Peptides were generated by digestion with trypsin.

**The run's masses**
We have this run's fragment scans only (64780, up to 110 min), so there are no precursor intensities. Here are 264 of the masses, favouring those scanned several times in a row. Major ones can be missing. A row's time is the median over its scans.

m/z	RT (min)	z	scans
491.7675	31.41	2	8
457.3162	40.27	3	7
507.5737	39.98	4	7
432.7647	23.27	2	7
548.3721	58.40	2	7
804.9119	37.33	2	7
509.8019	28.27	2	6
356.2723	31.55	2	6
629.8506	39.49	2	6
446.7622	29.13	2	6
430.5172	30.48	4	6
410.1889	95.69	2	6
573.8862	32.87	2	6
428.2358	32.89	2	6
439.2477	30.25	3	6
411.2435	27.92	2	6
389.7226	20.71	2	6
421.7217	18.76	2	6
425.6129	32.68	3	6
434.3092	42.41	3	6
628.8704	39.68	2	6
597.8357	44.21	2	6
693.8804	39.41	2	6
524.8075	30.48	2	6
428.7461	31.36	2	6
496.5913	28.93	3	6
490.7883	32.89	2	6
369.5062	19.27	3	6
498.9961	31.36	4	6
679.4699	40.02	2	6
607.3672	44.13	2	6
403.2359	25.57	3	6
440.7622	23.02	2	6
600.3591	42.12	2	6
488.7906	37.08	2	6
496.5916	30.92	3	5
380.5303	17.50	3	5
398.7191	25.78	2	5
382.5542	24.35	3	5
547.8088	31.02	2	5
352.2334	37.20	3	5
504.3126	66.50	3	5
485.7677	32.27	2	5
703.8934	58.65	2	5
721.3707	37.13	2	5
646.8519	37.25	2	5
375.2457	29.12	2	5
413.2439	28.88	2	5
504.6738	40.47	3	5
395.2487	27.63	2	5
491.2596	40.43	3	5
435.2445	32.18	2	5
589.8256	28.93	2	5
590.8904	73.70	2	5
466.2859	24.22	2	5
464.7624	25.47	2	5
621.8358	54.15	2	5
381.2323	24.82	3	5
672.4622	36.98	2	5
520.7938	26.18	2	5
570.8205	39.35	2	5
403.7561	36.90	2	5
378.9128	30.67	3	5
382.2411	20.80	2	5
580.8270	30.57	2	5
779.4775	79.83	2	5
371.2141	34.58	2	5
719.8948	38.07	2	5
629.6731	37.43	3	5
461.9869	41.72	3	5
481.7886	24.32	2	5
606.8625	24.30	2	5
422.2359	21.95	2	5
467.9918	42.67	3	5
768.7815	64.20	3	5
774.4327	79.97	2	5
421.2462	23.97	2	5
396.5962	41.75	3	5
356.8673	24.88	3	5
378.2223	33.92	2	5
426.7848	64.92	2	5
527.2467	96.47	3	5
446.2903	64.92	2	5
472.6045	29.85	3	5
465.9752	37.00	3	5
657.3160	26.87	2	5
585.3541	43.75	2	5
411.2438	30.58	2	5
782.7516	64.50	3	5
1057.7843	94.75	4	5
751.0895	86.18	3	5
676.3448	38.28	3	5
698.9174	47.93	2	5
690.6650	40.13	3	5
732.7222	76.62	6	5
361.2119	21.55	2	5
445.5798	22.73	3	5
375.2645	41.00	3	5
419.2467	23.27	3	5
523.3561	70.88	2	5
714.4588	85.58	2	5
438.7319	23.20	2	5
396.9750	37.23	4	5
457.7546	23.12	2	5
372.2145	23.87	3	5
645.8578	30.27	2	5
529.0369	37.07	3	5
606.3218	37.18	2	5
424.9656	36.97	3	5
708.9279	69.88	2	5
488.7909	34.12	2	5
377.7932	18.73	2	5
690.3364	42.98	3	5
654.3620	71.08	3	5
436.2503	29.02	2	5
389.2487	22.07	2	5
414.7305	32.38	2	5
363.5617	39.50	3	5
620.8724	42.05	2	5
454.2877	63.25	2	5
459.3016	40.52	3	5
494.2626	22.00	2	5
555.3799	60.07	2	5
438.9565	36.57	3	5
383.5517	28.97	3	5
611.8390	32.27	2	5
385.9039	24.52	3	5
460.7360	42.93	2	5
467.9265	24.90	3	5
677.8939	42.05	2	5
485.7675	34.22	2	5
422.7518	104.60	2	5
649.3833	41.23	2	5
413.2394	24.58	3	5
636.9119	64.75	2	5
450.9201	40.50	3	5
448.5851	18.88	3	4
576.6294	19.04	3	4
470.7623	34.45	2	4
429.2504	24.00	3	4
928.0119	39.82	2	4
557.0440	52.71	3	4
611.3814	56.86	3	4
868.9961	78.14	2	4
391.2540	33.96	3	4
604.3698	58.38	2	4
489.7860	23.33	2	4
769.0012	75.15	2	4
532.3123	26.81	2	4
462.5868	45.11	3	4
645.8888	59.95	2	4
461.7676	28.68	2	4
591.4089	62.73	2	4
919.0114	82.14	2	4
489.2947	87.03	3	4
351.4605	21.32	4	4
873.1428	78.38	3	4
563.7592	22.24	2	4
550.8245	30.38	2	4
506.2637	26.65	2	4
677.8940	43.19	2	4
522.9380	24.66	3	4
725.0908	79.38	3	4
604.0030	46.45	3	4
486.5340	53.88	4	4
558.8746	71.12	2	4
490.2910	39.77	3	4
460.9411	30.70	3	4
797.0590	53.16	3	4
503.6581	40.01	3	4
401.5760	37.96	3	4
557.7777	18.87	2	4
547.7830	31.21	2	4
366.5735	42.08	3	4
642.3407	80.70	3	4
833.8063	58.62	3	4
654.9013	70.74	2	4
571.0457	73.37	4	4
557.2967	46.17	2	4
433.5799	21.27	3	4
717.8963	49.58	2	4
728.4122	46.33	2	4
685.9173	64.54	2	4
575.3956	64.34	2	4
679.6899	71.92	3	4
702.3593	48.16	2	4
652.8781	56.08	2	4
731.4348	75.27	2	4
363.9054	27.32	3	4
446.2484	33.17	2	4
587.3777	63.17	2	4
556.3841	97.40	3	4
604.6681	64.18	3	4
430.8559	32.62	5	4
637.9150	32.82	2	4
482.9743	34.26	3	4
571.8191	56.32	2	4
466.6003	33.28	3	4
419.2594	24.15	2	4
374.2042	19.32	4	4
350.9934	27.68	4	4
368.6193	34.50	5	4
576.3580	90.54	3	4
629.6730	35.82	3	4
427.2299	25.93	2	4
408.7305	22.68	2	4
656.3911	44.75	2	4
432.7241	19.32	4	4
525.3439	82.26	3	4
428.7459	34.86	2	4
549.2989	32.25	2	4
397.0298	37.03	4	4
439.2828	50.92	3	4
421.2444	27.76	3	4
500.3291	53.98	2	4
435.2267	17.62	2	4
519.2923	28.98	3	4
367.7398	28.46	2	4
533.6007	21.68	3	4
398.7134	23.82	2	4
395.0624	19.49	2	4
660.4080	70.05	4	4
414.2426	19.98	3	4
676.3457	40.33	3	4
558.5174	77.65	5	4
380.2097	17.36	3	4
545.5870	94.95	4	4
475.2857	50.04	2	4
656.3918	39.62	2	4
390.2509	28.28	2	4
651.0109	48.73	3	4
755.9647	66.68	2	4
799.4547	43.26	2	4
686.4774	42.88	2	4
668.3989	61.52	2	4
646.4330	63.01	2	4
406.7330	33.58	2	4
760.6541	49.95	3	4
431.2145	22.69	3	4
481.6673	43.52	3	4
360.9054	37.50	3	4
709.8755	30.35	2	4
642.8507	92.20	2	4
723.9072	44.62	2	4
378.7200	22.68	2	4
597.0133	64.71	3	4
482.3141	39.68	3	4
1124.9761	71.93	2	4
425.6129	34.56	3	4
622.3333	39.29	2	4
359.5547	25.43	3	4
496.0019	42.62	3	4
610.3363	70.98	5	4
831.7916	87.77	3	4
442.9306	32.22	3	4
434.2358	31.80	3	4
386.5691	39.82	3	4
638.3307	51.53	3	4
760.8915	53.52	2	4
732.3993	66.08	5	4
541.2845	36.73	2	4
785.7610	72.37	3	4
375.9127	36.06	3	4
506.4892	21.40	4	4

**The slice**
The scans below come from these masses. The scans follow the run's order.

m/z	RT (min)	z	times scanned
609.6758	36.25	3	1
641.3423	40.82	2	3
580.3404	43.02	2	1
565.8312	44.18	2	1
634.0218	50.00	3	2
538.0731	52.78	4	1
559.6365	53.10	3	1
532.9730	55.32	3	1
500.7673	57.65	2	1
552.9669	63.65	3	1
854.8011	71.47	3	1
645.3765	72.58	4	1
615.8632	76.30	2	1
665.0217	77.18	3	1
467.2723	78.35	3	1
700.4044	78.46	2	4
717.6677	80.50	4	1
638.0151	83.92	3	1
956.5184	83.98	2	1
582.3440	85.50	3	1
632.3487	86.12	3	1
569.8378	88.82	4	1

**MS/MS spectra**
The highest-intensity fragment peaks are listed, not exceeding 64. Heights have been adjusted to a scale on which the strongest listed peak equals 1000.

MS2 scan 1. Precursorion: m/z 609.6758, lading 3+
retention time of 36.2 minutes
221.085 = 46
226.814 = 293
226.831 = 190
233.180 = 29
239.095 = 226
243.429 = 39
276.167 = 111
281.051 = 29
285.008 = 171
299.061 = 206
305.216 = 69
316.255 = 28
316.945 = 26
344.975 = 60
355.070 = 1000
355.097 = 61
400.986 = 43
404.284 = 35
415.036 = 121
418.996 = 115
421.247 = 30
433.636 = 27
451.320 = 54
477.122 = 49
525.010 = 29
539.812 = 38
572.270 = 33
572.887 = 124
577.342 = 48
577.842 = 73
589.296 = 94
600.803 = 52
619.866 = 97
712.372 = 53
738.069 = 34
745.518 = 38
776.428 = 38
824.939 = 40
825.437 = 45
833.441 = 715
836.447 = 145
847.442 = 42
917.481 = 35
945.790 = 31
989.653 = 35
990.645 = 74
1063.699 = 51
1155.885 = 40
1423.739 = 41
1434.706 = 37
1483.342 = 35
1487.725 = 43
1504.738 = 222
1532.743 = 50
Peaks accounted for: 276.167 = y2; 589.296 = y5; 539.812 = y7^2+; 1423.739 = y10; 712.372 = y10^2+; 404.284 = b1; 619.866 = b6^2+; 776.428 = b9^2+; 572.270 = y5-NH3; 305.216 = tag ion
Likeliest peptide: [TMTpro]-VSQ[Deamidated]EGK[TMTpro]PSETR (unlikely)

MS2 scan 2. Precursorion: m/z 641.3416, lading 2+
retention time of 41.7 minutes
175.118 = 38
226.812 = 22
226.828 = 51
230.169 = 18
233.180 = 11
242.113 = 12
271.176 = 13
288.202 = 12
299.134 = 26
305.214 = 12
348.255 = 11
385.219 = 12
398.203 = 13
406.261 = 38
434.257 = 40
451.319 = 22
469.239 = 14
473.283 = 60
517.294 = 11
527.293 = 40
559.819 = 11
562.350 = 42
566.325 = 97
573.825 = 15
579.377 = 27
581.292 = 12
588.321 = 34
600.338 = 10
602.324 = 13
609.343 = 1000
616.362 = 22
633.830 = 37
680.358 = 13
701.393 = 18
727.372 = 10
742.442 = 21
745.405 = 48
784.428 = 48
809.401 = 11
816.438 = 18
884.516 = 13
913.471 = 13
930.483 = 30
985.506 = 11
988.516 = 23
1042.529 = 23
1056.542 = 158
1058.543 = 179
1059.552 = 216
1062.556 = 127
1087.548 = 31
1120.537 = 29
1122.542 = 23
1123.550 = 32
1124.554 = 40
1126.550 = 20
Peaks accounted for: 175.118 = y1; 288.202 = y2; 473.283 = y4; 602.324 = y5; 701.393 = y6; 434.257 = b1; 581.292 = b2; 680.358 = b3; 809.401 = b4; 271.176 = y2-NH3; 385.219 = y3-NH3; 784.428 = y7-CH4SO; 517.294 = b2-CH4SO; 616.362 = b3-CH4SO; 745.405 = b4-CH4SO; 816.438 = b5-CH4SO; 930.483 = b6-CH4SO; 406.261 = a1; 609.343 = p-CH4SO^2+; 305.214 = tag ion
Likeliest peptide: [TMTpro]-EM[Oxidation]VEANLR (probable)

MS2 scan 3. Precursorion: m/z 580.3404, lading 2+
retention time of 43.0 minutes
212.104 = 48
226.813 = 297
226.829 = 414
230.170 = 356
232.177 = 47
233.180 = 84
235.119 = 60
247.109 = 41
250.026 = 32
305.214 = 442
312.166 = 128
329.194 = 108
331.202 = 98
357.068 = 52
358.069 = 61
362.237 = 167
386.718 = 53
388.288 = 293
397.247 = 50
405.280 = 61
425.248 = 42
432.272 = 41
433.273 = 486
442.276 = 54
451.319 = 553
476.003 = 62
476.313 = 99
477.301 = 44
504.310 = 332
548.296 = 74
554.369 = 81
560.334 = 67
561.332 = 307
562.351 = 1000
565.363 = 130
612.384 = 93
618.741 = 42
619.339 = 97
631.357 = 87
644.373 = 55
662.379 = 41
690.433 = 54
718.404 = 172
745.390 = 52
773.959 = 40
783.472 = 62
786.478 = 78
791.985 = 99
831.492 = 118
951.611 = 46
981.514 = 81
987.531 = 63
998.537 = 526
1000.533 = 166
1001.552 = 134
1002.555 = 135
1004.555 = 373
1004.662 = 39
Peaks accounted for: 329.194 = y3; 442.276 = y4; 612.384 = y6; 548.296 = b2; 619.339 = b3; 718.404 = b4; 831.492 = b5; 312.166 = y3-NH3; 425.248 = y4-NH3; 305.214 = tag ion
Likeliest peptide: [TMTpro]-NEAVLPGR (probable)

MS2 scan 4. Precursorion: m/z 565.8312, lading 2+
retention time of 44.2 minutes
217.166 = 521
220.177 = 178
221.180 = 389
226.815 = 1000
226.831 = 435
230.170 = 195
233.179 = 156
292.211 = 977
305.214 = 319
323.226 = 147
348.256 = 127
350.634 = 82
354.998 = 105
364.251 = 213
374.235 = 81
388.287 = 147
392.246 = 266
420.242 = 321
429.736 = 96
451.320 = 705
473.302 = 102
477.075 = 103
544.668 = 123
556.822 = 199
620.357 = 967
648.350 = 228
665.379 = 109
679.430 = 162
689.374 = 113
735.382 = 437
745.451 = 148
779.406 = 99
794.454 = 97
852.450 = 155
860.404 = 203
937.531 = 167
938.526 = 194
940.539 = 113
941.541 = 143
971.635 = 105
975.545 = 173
Peaks accounted for: -
Likeliest peptide: not identified

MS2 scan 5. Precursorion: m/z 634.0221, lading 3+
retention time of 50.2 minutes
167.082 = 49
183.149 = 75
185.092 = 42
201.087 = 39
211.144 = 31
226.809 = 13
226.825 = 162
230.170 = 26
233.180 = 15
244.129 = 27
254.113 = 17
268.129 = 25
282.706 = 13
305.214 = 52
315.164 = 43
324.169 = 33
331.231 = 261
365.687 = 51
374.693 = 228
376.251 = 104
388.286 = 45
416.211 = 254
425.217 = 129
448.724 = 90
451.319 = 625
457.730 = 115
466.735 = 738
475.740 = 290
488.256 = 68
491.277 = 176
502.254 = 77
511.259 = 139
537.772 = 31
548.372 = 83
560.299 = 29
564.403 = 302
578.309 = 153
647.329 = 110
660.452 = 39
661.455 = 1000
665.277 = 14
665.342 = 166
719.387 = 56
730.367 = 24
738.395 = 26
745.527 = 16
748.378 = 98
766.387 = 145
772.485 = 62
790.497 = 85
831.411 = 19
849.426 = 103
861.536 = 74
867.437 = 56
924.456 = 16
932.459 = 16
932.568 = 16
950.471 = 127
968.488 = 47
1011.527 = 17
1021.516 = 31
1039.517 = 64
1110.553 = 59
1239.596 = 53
Peaks accounted for: 451.319 = y1; 564.403 = y2; 282.706 = y2^2+; 661.455 = y3; 331.231 = y3^2+; 790.497 = y4; 861.536 = y5; 932.568 = y6; 376.251 = b1; 491.277 = b2; 578.309 = b3; 665.342 = b4; 766.387 = b5; 867.437 = b6; 968.488 = b7; 1039.517 = b8; 1110.553 = b9; 1239.596 = b10; 772.485 = y4-H2O; 560.299 = b3-H2O; 647.329 = b4-H2O; 748.378 = b5-H2O; 849.426 = b6-H2O; 950.471 = b7-H2O; 1021.516 = b8-H2O; 738.395 = a5; 1011.527 = a8; 183.149 = internal-PL-CO; 201.087 = internal-AE; 211.144 = internal-PL; 244.129 = internal-TAA; 305.214 = tag ion
Likeliest peptide: [TMTpro]-AN[Deamidated]SSTTTAAEPLK[TMTpro] (confident)

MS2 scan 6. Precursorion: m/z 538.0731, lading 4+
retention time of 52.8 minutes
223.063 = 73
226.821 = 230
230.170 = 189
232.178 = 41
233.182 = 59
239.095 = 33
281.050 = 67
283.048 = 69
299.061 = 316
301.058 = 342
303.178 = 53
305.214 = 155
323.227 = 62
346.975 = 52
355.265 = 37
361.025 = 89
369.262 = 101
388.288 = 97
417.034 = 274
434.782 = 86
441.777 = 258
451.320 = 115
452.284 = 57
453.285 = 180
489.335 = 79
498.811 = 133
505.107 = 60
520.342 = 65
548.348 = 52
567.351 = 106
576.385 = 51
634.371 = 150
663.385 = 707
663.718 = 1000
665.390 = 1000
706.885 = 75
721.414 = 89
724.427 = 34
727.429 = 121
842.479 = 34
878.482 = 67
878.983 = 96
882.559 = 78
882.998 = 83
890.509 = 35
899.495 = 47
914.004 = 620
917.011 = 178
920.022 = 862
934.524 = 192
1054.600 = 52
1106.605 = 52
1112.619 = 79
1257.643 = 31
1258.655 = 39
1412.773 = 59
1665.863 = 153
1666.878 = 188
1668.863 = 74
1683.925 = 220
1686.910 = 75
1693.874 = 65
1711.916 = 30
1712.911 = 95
Peaks accounted for: 303.178 = y3; 882.559 = y5; 441.777 = y5^2+; 1054.600 = y7; 1412.773 = y10; 706.885 = y10^2+; 369.262 = b1^2+; 434.782 = b2^2+; 498.811 = b3^2+; 548.348 = b4^2+; 634.371 = b6^2+; 567.351 = b7^3+; 305.214 = tag ion
Likeliest peptide: [TMTpro]-K[TMTpro]MQVGDK[TMTpro]FAGR (probable)

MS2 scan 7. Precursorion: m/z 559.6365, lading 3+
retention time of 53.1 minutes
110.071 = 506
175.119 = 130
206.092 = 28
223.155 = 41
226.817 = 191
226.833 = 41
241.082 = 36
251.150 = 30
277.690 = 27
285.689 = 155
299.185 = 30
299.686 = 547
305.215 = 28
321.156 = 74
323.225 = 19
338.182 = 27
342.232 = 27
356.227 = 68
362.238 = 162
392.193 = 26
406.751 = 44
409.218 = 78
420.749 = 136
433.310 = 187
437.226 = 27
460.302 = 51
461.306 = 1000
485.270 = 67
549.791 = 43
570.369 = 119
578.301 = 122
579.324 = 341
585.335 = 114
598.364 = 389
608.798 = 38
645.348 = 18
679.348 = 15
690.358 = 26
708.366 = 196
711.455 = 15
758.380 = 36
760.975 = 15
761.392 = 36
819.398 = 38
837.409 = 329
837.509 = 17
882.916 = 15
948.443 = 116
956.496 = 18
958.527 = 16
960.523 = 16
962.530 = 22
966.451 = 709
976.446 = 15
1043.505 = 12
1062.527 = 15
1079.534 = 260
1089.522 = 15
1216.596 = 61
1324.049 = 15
Peaks accounted for: 175.119 = y1; 338.182 = y2; 409.218 = y3; 579.324 = y5; 708.366 = y6; 837.409 = y7; 966.451 = y8; 1079.534 = y9; 1216.596 = y10; 608.798 = y10^2+; 362.238 = b1; 461.306 = b2; 598.364 = b3; 299.686 = b3^2+; 356.227 = b4^2+; 420.749 = b5^2+; 485.270 = b6^2+; 549.791 = b7^2+; 578.301 = b8^2+; 321.156 = y2-NH3; 392.193 = y3-NH3; 690.358 = y6-H2O; 819.398 = y7-H2O; 948.443 = y8-H2O; 433.310 = a2; 570.369 = a3; 223.155 = internal-HI-CO; 251.150 = internal-HI; 110.071 = immonium H; 305.215 = tag ion
Likeliest peptide: [TMTpro]-GVHIEEEGLAYR (confident)

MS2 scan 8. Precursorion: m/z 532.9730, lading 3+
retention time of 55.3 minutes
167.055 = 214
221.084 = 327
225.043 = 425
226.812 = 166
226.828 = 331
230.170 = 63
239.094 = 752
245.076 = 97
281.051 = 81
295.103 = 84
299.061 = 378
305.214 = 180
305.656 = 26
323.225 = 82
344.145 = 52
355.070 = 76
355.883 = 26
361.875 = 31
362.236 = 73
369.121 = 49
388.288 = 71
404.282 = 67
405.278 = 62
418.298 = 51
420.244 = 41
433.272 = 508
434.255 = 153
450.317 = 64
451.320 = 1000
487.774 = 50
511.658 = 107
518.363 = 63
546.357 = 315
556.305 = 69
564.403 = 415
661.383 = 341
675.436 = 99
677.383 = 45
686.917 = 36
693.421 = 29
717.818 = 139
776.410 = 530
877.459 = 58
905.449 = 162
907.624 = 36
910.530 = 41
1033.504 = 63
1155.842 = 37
Peaks accounted for: 451.320 = y1; 564.403 = y2; 362.236 = b1; 433.272 = b2; 546.357 = b3; 661.383 = b4; 776.410 = b5; 905.449 = b6; 1033.504 = b7; 675.436 = y3-NH3; 405.278 = a2; 518.363 = a3; 877.459 = a6; 245.076 = internal-DE; 344.145 = internal-LDD; 305.214 = tag ion
Likeliest peptide: [TMTpro]-GALDDEQLK[TMTpro] (confident)

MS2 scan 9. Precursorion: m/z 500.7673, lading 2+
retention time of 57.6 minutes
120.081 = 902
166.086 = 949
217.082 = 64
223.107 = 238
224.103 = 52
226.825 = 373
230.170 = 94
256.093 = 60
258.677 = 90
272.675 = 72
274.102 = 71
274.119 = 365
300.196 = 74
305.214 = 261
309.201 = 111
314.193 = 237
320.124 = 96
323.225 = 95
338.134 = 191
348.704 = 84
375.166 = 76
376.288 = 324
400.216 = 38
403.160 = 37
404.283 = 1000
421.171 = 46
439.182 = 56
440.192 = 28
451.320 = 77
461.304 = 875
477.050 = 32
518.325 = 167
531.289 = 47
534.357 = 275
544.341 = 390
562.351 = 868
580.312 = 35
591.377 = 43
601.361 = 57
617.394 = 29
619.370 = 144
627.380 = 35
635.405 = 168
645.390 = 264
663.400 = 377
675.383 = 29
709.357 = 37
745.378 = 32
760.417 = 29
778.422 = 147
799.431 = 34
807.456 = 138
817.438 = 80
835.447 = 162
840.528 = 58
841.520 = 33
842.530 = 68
Peaks accounted for: 166.086 = y1; 223.107 = y2; 338.134 = y3; 439.182 = y4; 404.283 = b1; 461.304 = b2; 562.351 = b3; 663.400 = b4; 778.422 = b5; 835.447 = b6; 320.124 = y3-H2O; 421.171 = y4-H2O; 544.341 = b3-H2O; 645.390 = b4-H2O; 760.417 = b5-H2O; 817.438 = b6-H2O; 376.288 = a1; 534.357 = a3; 635.405 = a4; 807.456 = a6; 217.082 = internal-TD; 256.093 = internal-TDG-H2O; 274.102 = internal-TDG; 120.081 = immonium F; 305.214 = tag ion
Likeliest peptide: [TMTpro]-VGTTDGF (confident)

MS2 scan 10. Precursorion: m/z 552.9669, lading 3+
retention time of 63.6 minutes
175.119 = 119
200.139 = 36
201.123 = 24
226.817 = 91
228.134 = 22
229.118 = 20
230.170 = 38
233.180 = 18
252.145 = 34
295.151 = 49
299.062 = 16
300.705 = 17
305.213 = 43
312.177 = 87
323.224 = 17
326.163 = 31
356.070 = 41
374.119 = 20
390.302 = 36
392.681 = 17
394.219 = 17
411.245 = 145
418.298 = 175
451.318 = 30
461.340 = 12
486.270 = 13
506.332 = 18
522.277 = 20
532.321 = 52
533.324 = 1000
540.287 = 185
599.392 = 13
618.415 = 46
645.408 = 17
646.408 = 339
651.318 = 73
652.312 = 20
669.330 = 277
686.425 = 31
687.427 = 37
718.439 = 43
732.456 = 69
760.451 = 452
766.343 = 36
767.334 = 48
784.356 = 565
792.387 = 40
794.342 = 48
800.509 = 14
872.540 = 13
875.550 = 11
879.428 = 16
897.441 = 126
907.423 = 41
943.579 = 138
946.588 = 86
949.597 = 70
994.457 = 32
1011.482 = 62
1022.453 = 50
Peaks accounted for: 175.119 = y1; 312.177 = y2; 411.245 = y3; 540.287 = y4; 669.330 = y5; 784.356 = y6; 392.681 = y6^2+; 897.441 = y7; 1011.482 = y8; 418.298 = b1; 533.324 = b2; 646.408 = b3; 760.451 = b4; 295.151 = y2-NH3; 394.219 = y3-NH3; 522.277 = y4-H2O; 651.318 = y5-H2O; 326.163 = y5-H2O^2+; 766.343 = y6-H2O; 767.334 = y6-NH3; 879.428 = y7-H2O; 994.457 = y8-NH3; 390.302 = a1; 618.415 = a3; 732.456 = a4; 200.139 = internal-IN-CO; 201.123 = internal-DI-CO; 228.134 = internal-IN; 229.118 = internal-DI; 374.119 = internal-DEE; 305.213 = tag ion
Likeliest peptide: [TMTpro]-LDINIDEEVHR (confident)

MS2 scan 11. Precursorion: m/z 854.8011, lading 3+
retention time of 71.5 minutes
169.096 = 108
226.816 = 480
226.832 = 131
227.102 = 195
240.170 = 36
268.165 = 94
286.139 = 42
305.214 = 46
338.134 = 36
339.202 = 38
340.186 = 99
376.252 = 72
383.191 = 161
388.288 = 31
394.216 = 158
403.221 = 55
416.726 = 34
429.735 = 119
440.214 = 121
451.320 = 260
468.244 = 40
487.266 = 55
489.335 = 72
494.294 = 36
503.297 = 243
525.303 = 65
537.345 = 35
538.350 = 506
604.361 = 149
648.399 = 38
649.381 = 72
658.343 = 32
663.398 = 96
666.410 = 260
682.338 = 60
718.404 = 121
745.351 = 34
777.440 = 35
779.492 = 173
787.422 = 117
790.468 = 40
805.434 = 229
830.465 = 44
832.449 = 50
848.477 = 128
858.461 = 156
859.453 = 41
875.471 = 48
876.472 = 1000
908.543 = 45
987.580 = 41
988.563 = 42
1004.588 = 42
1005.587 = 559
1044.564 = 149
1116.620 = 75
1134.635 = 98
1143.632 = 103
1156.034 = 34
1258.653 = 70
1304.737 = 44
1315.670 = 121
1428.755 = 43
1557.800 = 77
Peaks accounted for: 451.320 = y1; 538.350 = y2; 666.410 = y3; 779.492 = y4; 908.543 = y5; 1005.587 = y6; 503.297 = y6^2+; 1134.635 = y7; 1304.737 = y9; 376.252 = b1; 489.335 = b2; 604.361 = b3; 718.404 = b4; 805.434 = b5; 876.472 = b6; 1044.564 = b8; 1143.632 = b9; 1258.653 = b10; 1315.670 = b11; 1428.755 = b12; 1557.800 = b13; 648.399 = y3-H2O; 649.381 = y3-NH3; 987.580 = y6-H2O; 988.563 = y6-NH3; 494.294 = y6-H2O^2+; 1116.620 = y7-H2O; 787.422 = b5-H2O; 858.461 = b6-H2O; 859.453 = b6-NH3; 777.440 = a5; 848.477 = a6; 169.096 = internal-AP; 227.102 = internal-EP; 268.165 = internal-PAV; 286.139 = internal-AVD; 339.202 = internal-APAV; 340.186 = internal-IEP; 383.191 = internal-PAVD; 440.214 = internal-PAVDG; 468.244 = internal-PELQ; 305.214 = tag ion
Likeliest peptide: [TMTpro]-ALDNSAPAVDGIEPELQSK[TMTpro] (confident)

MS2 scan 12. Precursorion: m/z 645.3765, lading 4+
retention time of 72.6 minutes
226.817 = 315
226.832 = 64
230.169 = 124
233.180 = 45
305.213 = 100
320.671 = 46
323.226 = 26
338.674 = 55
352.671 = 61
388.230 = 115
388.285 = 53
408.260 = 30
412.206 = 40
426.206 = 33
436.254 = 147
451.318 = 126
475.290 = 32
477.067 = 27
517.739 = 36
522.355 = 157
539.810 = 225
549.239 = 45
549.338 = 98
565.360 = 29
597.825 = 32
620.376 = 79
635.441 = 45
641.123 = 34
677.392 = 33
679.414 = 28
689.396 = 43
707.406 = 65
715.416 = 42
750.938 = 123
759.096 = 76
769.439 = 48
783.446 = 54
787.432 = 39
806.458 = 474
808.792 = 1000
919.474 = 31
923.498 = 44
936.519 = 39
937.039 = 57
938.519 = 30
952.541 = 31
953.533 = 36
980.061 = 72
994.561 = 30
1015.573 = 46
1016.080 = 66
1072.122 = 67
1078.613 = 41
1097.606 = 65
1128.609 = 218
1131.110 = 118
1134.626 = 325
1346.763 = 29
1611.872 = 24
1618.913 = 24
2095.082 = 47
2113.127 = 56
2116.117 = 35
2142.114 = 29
Peaks accounted for: 388.230 = y3; 475.290 = y5^2+; 1078.613 = y6; 539.810 = y6^2+; 980.061 = y11^2+; 1015.573 = y12^2+; 677.392 = y12^3+; 1072.122 = y13^2+; 436.254 = b1; 549.338 = b2; 620.376 = b3; 707.406 = b4; 953.533 = b6; 750.938 = b8^2+; 689.396 = b4-H2O; 806.458 = b9-H2O^2+; 408.260 = a1; 679.414 = a4; 641.123 = p-NH3^4+; 305.213 = tag ion; 1016.080 = y12^2+ iso1
Likeliest peptide: [TMTpro]-MLASVFK[TMTpro]DEK[TMTpro]ENVR (confident)

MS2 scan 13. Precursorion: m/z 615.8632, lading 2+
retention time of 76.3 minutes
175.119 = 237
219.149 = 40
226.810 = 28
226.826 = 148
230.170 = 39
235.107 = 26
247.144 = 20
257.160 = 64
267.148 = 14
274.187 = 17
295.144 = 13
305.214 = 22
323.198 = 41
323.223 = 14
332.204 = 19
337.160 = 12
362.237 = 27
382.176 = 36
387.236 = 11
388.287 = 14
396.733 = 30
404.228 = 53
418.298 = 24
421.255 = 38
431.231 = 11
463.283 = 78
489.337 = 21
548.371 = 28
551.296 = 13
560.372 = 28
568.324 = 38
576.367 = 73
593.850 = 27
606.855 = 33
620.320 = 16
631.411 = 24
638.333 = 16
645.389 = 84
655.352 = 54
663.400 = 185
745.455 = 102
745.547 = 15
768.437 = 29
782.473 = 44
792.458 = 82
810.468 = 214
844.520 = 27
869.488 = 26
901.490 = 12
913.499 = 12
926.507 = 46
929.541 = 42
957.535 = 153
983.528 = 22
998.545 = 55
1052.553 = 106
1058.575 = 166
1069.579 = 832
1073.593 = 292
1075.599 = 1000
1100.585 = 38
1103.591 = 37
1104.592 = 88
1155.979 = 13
Peaks accounted for: 175.119 = y1; 274.187 = y2; 421.255 = y3; 568.324 = y4; 655.352 = y5; 768.437 = y6; 869.488 = y7; 362.237 = b1; 463.283 = b2; 576.367 = b3; 663.400 = b4; 810.468 = b5; 957.535 = b6; 257.160 = y2-NH3; 404.228 = y3-NH3; 551.296 = y4-NH3; 638.333 = y5-NH3; 645.389 = b4-H2O; 792.458 = b5-H2O; 548.371 = a3; 782.473 = a5; 929.541 = a6; 606.855 = p-H2O^2+; 382.176 = internal-SFF; 305.214 = tag ion
Likeliest peptide: [TMTpro]-GTISFFVR (confident)

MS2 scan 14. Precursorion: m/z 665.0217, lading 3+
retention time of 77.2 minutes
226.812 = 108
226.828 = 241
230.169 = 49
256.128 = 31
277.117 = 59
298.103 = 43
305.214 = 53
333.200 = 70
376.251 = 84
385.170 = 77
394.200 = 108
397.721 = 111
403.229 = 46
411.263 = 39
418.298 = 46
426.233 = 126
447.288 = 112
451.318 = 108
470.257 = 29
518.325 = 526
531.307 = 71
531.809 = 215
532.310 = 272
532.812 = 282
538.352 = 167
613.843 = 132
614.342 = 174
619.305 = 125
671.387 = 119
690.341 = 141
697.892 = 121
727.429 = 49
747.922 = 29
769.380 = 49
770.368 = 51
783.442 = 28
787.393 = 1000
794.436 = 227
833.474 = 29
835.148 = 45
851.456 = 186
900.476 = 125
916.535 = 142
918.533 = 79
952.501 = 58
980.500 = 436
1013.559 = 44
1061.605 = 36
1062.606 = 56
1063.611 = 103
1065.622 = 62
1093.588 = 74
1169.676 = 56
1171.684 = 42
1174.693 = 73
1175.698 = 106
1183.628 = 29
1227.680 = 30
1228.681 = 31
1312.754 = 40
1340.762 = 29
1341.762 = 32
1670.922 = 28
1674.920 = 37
Peaks accounted for: 403.229 = y3; 619.305 = y5; 690.341 = y6; 787.393 = y7; 394.200 = y7^2+; 900.476 = y8; 1013.559 = y9; 376.251 = b1; 447.288 = b2; 518.325 = b3; 794.436 = b5; 851.456 = b6; 980.500 = b7; 1093.588 = b8; 769.380 = y7-H2O; 770.368 = y7-NH3; 952.501 = a7; 256.128 = internal-PAS; 277.117 = internal-FE; 385.170 = internal-PASQ[Deamidated]; 305.214 = tag ion
Likeliest peptide: [TMTpro]-AAAFEGELIPASQ[Deamidated]IDR (confident)

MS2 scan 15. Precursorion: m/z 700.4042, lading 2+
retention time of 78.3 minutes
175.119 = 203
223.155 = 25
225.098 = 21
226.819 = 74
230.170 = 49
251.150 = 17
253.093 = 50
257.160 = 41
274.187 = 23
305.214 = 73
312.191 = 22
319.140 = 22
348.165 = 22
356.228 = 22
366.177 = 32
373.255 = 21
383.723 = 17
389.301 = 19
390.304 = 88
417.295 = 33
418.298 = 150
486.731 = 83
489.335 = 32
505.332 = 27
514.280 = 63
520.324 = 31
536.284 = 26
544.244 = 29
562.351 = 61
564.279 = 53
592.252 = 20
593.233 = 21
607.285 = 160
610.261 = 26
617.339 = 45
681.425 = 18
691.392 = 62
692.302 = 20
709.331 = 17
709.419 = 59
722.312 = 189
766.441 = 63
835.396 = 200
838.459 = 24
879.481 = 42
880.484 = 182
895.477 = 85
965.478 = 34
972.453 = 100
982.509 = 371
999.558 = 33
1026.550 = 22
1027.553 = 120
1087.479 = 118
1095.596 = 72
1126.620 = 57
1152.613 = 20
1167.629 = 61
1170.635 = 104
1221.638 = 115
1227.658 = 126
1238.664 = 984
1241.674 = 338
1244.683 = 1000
Peaks accounted for: 175.119 = y1; 274.187 = y2; 373.255 = y3; 520.324 = y4; 691.392 = y6; 838.459 = y7; 895.477 = y8; 982.509 = y9; 418.298 = b1; 505.332 = b2; 562.351 = b3; 709.419 = b4; 766.441 = b5; 880.484 = b6; 1027.553 = b7; 1126.620 = b8; 257.160 = y2-NH3; 356.228 = y3-NH3; 617.339 = y5-NH3; 965.478 = y9-NH3; 390.304 = a1; 681.425 = a4; 999.558 = a7; 319.140 = internal-FGN; 305.214 = tag ion
Likeliest peptide: [TMTpro]-ISGFGNFVVR (confident)

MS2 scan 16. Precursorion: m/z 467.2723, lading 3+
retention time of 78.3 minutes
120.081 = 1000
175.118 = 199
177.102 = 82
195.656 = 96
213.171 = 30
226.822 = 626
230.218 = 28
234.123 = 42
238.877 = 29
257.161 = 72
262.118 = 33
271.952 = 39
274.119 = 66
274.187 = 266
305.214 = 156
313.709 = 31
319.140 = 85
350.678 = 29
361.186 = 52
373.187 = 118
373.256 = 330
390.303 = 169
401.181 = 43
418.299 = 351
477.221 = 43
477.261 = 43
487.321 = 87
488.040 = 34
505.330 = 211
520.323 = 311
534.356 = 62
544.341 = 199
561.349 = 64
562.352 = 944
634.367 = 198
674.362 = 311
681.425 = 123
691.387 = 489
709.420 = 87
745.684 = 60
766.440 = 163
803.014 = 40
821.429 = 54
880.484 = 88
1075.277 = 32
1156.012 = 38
Same neutral mass as scan 15, at another charge and at about the same time. Shared peaks include that scan's b4, b5, b6, y1, y2, y3, y4 and y6.
Peaks accounted for: 175.118 = y1; 274.187 = y2; 373.256 = y3; 520.323 = y4; 634.367 = y5; 691.387 = y6; 418.299 = b1; 505.330 = b2; 562.352 = b3; 709.420 = b4; 766.440 = b5; 880.484 = b6; 257.161 = y2-NH3; 674.362 = y6-NH3; 821.429 = y7-NH3; 487.321 = b2-H2O; 544.341 = b3-H2O; 390.303 = a1; 534.356 = a3; 681.425 = a4; 234.123 = internal-NF-CO; 262.118 = internal-NF; 319.140 = internal-FGN; 361.186 = internal-NFV; 120.081 = immonium F; 305.214 = tag ion
Likeliest peptide: [TMTpro]-ISGFGNFVVR (confident)

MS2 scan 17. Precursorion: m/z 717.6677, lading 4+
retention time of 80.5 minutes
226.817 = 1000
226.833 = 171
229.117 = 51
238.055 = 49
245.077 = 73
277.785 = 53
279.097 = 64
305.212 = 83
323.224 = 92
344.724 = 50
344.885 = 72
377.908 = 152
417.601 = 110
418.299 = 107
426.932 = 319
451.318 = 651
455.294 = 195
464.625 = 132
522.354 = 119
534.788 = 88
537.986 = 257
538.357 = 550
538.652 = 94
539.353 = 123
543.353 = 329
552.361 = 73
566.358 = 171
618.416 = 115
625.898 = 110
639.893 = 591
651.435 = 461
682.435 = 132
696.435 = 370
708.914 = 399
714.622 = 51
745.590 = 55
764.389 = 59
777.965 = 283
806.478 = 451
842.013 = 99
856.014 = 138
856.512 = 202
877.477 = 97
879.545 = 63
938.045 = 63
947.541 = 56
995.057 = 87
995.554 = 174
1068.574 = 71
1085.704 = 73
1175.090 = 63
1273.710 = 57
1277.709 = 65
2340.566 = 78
Peaks accounted for: 451.318 = y1; 651.435 = y3; 879.545 = y5; 344.885 = b4^3+; 566.358 = b5^2+; 377.908 = b5^3+; 639.893 = b6^2+; 426.932 = b6^3+; 696.435 = b7^2+; 464.625 = b7^3+; 777.965 = b8^2+; 806.478 = b9^2+; 537.986 = b9^3+; 856.014 = b10^2+; 995.057 = b12^2+; 229.117 = internal-EV; 245.077 = internal-DE; 279.097 = internal-YD; 305.212 = tag ion; 856.512 = b10^2+ iso1; 995.554 = b12^2+ iso1
Likeliest peptide: [TMTpro]-K[TMTpro]AHSVFIYGVYDEVLSK[TMTpro] (confident)

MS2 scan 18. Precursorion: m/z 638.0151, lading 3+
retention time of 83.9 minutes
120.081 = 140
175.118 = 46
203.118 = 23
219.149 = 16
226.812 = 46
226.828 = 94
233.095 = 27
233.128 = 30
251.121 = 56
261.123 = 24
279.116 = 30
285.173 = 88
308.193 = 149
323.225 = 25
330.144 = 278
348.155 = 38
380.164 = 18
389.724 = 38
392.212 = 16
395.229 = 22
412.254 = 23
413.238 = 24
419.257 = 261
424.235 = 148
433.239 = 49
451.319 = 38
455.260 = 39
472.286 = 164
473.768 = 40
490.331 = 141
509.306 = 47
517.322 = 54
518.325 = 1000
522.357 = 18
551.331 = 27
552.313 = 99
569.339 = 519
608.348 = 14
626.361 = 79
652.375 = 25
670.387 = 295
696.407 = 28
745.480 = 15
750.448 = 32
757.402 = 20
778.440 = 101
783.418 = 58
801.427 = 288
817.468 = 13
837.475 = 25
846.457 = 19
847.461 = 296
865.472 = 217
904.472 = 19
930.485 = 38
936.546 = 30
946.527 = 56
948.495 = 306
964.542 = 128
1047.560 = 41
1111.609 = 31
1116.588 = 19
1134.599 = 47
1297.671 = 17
Peaks accounted for: 175.118 = y1; 472.286 = y4; 569.339 = y5; 285.173 = y5^2+; 670.387 = y6; 801.427 = y7; 948.495 = y8; 1047.560 = y9; 1134.599 = y10; 419.257 = b1; 518.325 = b2; 778.440 = b4; 865.472 = b5; 964.542 = b6; 1111.609 = b7; 455.260 = y4-NH3; 551.331 = y5-H2O; 552.313 = y5-NH3; 652.375 = y6-H2O; 783.418 = y7-H2O; 392.212 = y7-H2O^2+; 930.485 = y8-H2O; 1116.588 = y10-H2O; 847.461 = b5-H2O; 946.527 = b6-H2O; 490.331 = a2; 750.448 = a4; 837.475 = a5; 936.546 = a6; 233.095 = internal-MT; 233.128 = internal-PY-CO; 251.121 = internal-FM-CO; 261.123 = internal-PY; 279.116 = internal-FM; 330.144 = internal-PYS-H2O; 348.155 = internal-PYS; 380.164 = internal-FMT; 395.229 = internal-PPLS; 120.081 = immonium F
Likeliest peptide: [TMTpro]-NVPYSVFMTPPLSR (confident)

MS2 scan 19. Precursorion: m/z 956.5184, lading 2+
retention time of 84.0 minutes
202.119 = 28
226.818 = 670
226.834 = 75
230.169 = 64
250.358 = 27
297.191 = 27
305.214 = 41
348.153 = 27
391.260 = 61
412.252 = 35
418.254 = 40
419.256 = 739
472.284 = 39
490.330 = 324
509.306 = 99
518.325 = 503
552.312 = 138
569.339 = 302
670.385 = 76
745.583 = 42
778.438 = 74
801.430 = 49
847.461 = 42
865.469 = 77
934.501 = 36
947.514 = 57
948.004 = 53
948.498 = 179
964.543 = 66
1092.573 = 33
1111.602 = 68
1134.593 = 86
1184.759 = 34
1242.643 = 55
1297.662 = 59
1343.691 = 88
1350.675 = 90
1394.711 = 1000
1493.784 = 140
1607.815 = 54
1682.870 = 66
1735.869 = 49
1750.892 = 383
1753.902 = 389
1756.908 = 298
The same neutral mass as scan 18, in a different charge state and at about the same time. Shared peaks include that scan's b6, b7, y4, y5, y6, y7, y8 and y10.
Peaks accounted for: 472.284 = y4; 569.339 = y5; 670.385 = y6; 801.430 = y7; 948.498 = y8; 1134.593 = y10; 1297.662 = y11; 1394.711 = y12; 1493.784 = y13; 419.256 = b1; 518.325 = b2; 778.438 = b4; 865.469 = b5; 964.543 = b6; 1111.602 = b7; 1242.643 = b8; 1343.691 = b9; 552.312 = y5-NH3; 847.461 = b5-H2O; 391.260 = a1; 490.330 = a2; 947.514 = p-H2O^2+; 948.004 = p-NH3^2+; 348.153 = internal-PYS; 305.214 = tag ion
Likeliest peptide: [TMTpro]-NVPYSVFMTPPLSR (confident)

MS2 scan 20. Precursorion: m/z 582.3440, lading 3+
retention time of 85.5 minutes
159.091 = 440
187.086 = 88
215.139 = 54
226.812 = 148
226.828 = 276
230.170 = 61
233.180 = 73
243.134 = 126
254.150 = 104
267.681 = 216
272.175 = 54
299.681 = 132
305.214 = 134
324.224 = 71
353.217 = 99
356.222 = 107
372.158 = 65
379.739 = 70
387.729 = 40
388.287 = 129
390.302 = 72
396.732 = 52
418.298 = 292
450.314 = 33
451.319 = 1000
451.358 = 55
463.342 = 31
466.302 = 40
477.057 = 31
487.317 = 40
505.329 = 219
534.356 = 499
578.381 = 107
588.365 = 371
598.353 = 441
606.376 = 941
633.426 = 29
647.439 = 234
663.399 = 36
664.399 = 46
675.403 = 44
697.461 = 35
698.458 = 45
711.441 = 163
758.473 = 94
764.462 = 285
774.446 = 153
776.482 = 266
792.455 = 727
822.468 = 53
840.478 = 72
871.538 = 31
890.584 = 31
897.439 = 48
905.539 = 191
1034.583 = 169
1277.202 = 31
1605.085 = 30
Peaks accounted for: 451.319 = y1; 598.353 = y2; 299.681 = y2^2+; 711.441 = y3; 356.222 = y3^2+; 840.478 = y4; 418.298 = b1; 505.329 = b2; 606.376 = b3; 792.455 = b4; 905.539 = b5; 1034.583 = b6; 534.356 = y2-CH4SO; 267.681 = y2-CH4SO^2+; 647.439 = y3-CH4SO; 324.224 = y3-CH4SO^2+; 776.482 = y4-CH4SO; 822.468 = y4-H2O; 487.317 = b2-H2O; 588.365 = b3-H2O; 774.446 = b4-H2O; 390.302 = a1; 578.381 = a3; 764.462 = a4; 215.139 = internal-LE-CO; 243.134 = internal-LE; 159.091 = immonium W; 305.214 = tag ion
Likeliest peptide: [TMTpro]-ISTWLELM[Oxidation]K[TMTpro] (confident)

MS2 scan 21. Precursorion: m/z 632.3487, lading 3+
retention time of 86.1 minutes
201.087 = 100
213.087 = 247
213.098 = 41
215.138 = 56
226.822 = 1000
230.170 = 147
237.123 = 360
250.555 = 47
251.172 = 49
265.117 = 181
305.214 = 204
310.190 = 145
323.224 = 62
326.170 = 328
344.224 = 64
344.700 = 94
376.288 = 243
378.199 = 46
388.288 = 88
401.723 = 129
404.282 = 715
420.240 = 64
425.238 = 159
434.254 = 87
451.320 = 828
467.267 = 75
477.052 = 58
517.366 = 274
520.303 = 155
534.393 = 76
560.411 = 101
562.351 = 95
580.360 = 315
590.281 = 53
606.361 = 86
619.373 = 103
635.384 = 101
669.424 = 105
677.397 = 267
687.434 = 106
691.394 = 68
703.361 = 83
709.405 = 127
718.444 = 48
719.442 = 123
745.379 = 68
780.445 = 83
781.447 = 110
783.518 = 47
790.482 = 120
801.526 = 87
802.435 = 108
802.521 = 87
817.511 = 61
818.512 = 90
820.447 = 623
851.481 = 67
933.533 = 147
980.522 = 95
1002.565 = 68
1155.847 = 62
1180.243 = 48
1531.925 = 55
Peaks accounted for: 451.320 = y1; 580.360 = y2; 709.405 = y3; 780.445 = y4; 851.481 = y5; 980.522 = y6; 265.117 = b2; 378.199 = b3; 590.281 = b5; 703.361 = b6; 802.435 = b7; 562.351 = y2-H2O; 691.394 = y3-H2O; 237.123 = a2; 326.170 = internal-LPD; 425.238 = internal-PDIV; 305.214 = tag ion
Likeliest peptide: TYLPDIVIEAAEEK[TMTpro] (confident)

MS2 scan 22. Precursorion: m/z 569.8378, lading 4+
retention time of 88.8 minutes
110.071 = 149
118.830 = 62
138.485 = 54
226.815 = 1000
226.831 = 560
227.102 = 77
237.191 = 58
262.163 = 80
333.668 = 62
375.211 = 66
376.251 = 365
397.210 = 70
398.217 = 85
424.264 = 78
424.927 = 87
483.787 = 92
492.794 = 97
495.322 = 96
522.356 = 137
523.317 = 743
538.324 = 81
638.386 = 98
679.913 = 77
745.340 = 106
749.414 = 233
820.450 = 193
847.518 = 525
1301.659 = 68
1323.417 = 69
Peaks accounted for: 522.356 = y2; 847.518 = y5; 424.264 = y5^2+; 492.794 = y6^2+; 376.251 = b1; 523.317 = b2; 749.414 = b4; 820.450 = b5; 483.787 = y6-H2O^2+; 495.322 = a2; 227.102 = internal-PE; 397.210 = internal-PEAV; 398.217 = internal-FIH; 110.071 = immonium H
Likeliest peptide: [TMTpro]-AFPEAVLFIHPLDAK[TMTpro] (confident)

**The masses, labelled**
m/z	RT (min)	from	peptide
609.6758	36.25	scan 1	[TMTpro]-VSQ[Deamidated]EGK[TMTpro]PSETR (only a guess)
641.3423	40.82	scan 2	[TMTpro]-EM[Oxidation]VEANLR
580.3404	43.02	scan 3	[TMTpro]-NEAVLPGR
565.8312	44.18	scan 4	not assigned
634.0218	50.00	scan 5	[TMTpro]-AN[Deamidated]SSTTTAAEPLK[TMTpro]
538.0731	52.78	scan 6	[TMTpro]-K[TMTpro]MQVGDK[TMTpro]FAGR
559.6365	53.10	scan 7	[TMTpro]-GVHIEEEGLAYR
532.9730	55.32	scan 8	[TMTpro]-GALDDEQLK[TMTpro]
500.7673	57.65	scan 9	[TMTpro]-VGTTDGF
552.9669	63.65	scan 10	[TMTpro]-LDINIDEEVHR
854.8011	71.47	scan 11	[TMTpro]-ALDNSAPAVDGIEPELQSK[TMTpro]
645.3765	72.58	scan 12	[TMTpro]-MLASVFK[TMTpro]DEK[TMTpro]ENVR
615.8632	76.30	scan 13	[TMTpro]-GTISFFVR
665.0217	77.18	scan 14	[TMTpro]-AAAFEGELIPASQ[Deamidated]IDR
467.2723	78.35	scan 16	[TMTpro]-ISGFGNFVVR
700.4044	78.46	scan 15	[TMTpro]-ISGFGNFVVR
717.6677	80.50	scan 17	[TMTpro]-K[TMTpro]AHSVFIYGVYDEVLSK[TMTpro]
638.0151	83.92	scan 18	[TMTpro]-NVPYSVFMTPPLSR
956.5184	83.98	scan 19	[TMTpro]-NVPYSVFMTPPLSR
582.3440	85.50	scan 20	[TMTpro]-ISTWLELM[Oxidation]K[TMTpro]
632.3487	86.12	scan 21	TYLPDIVIEAAEEK[TMTpro]
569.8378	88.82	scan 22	[TMTpro]-AFPEAVLFIHPLDAK[TMTpro]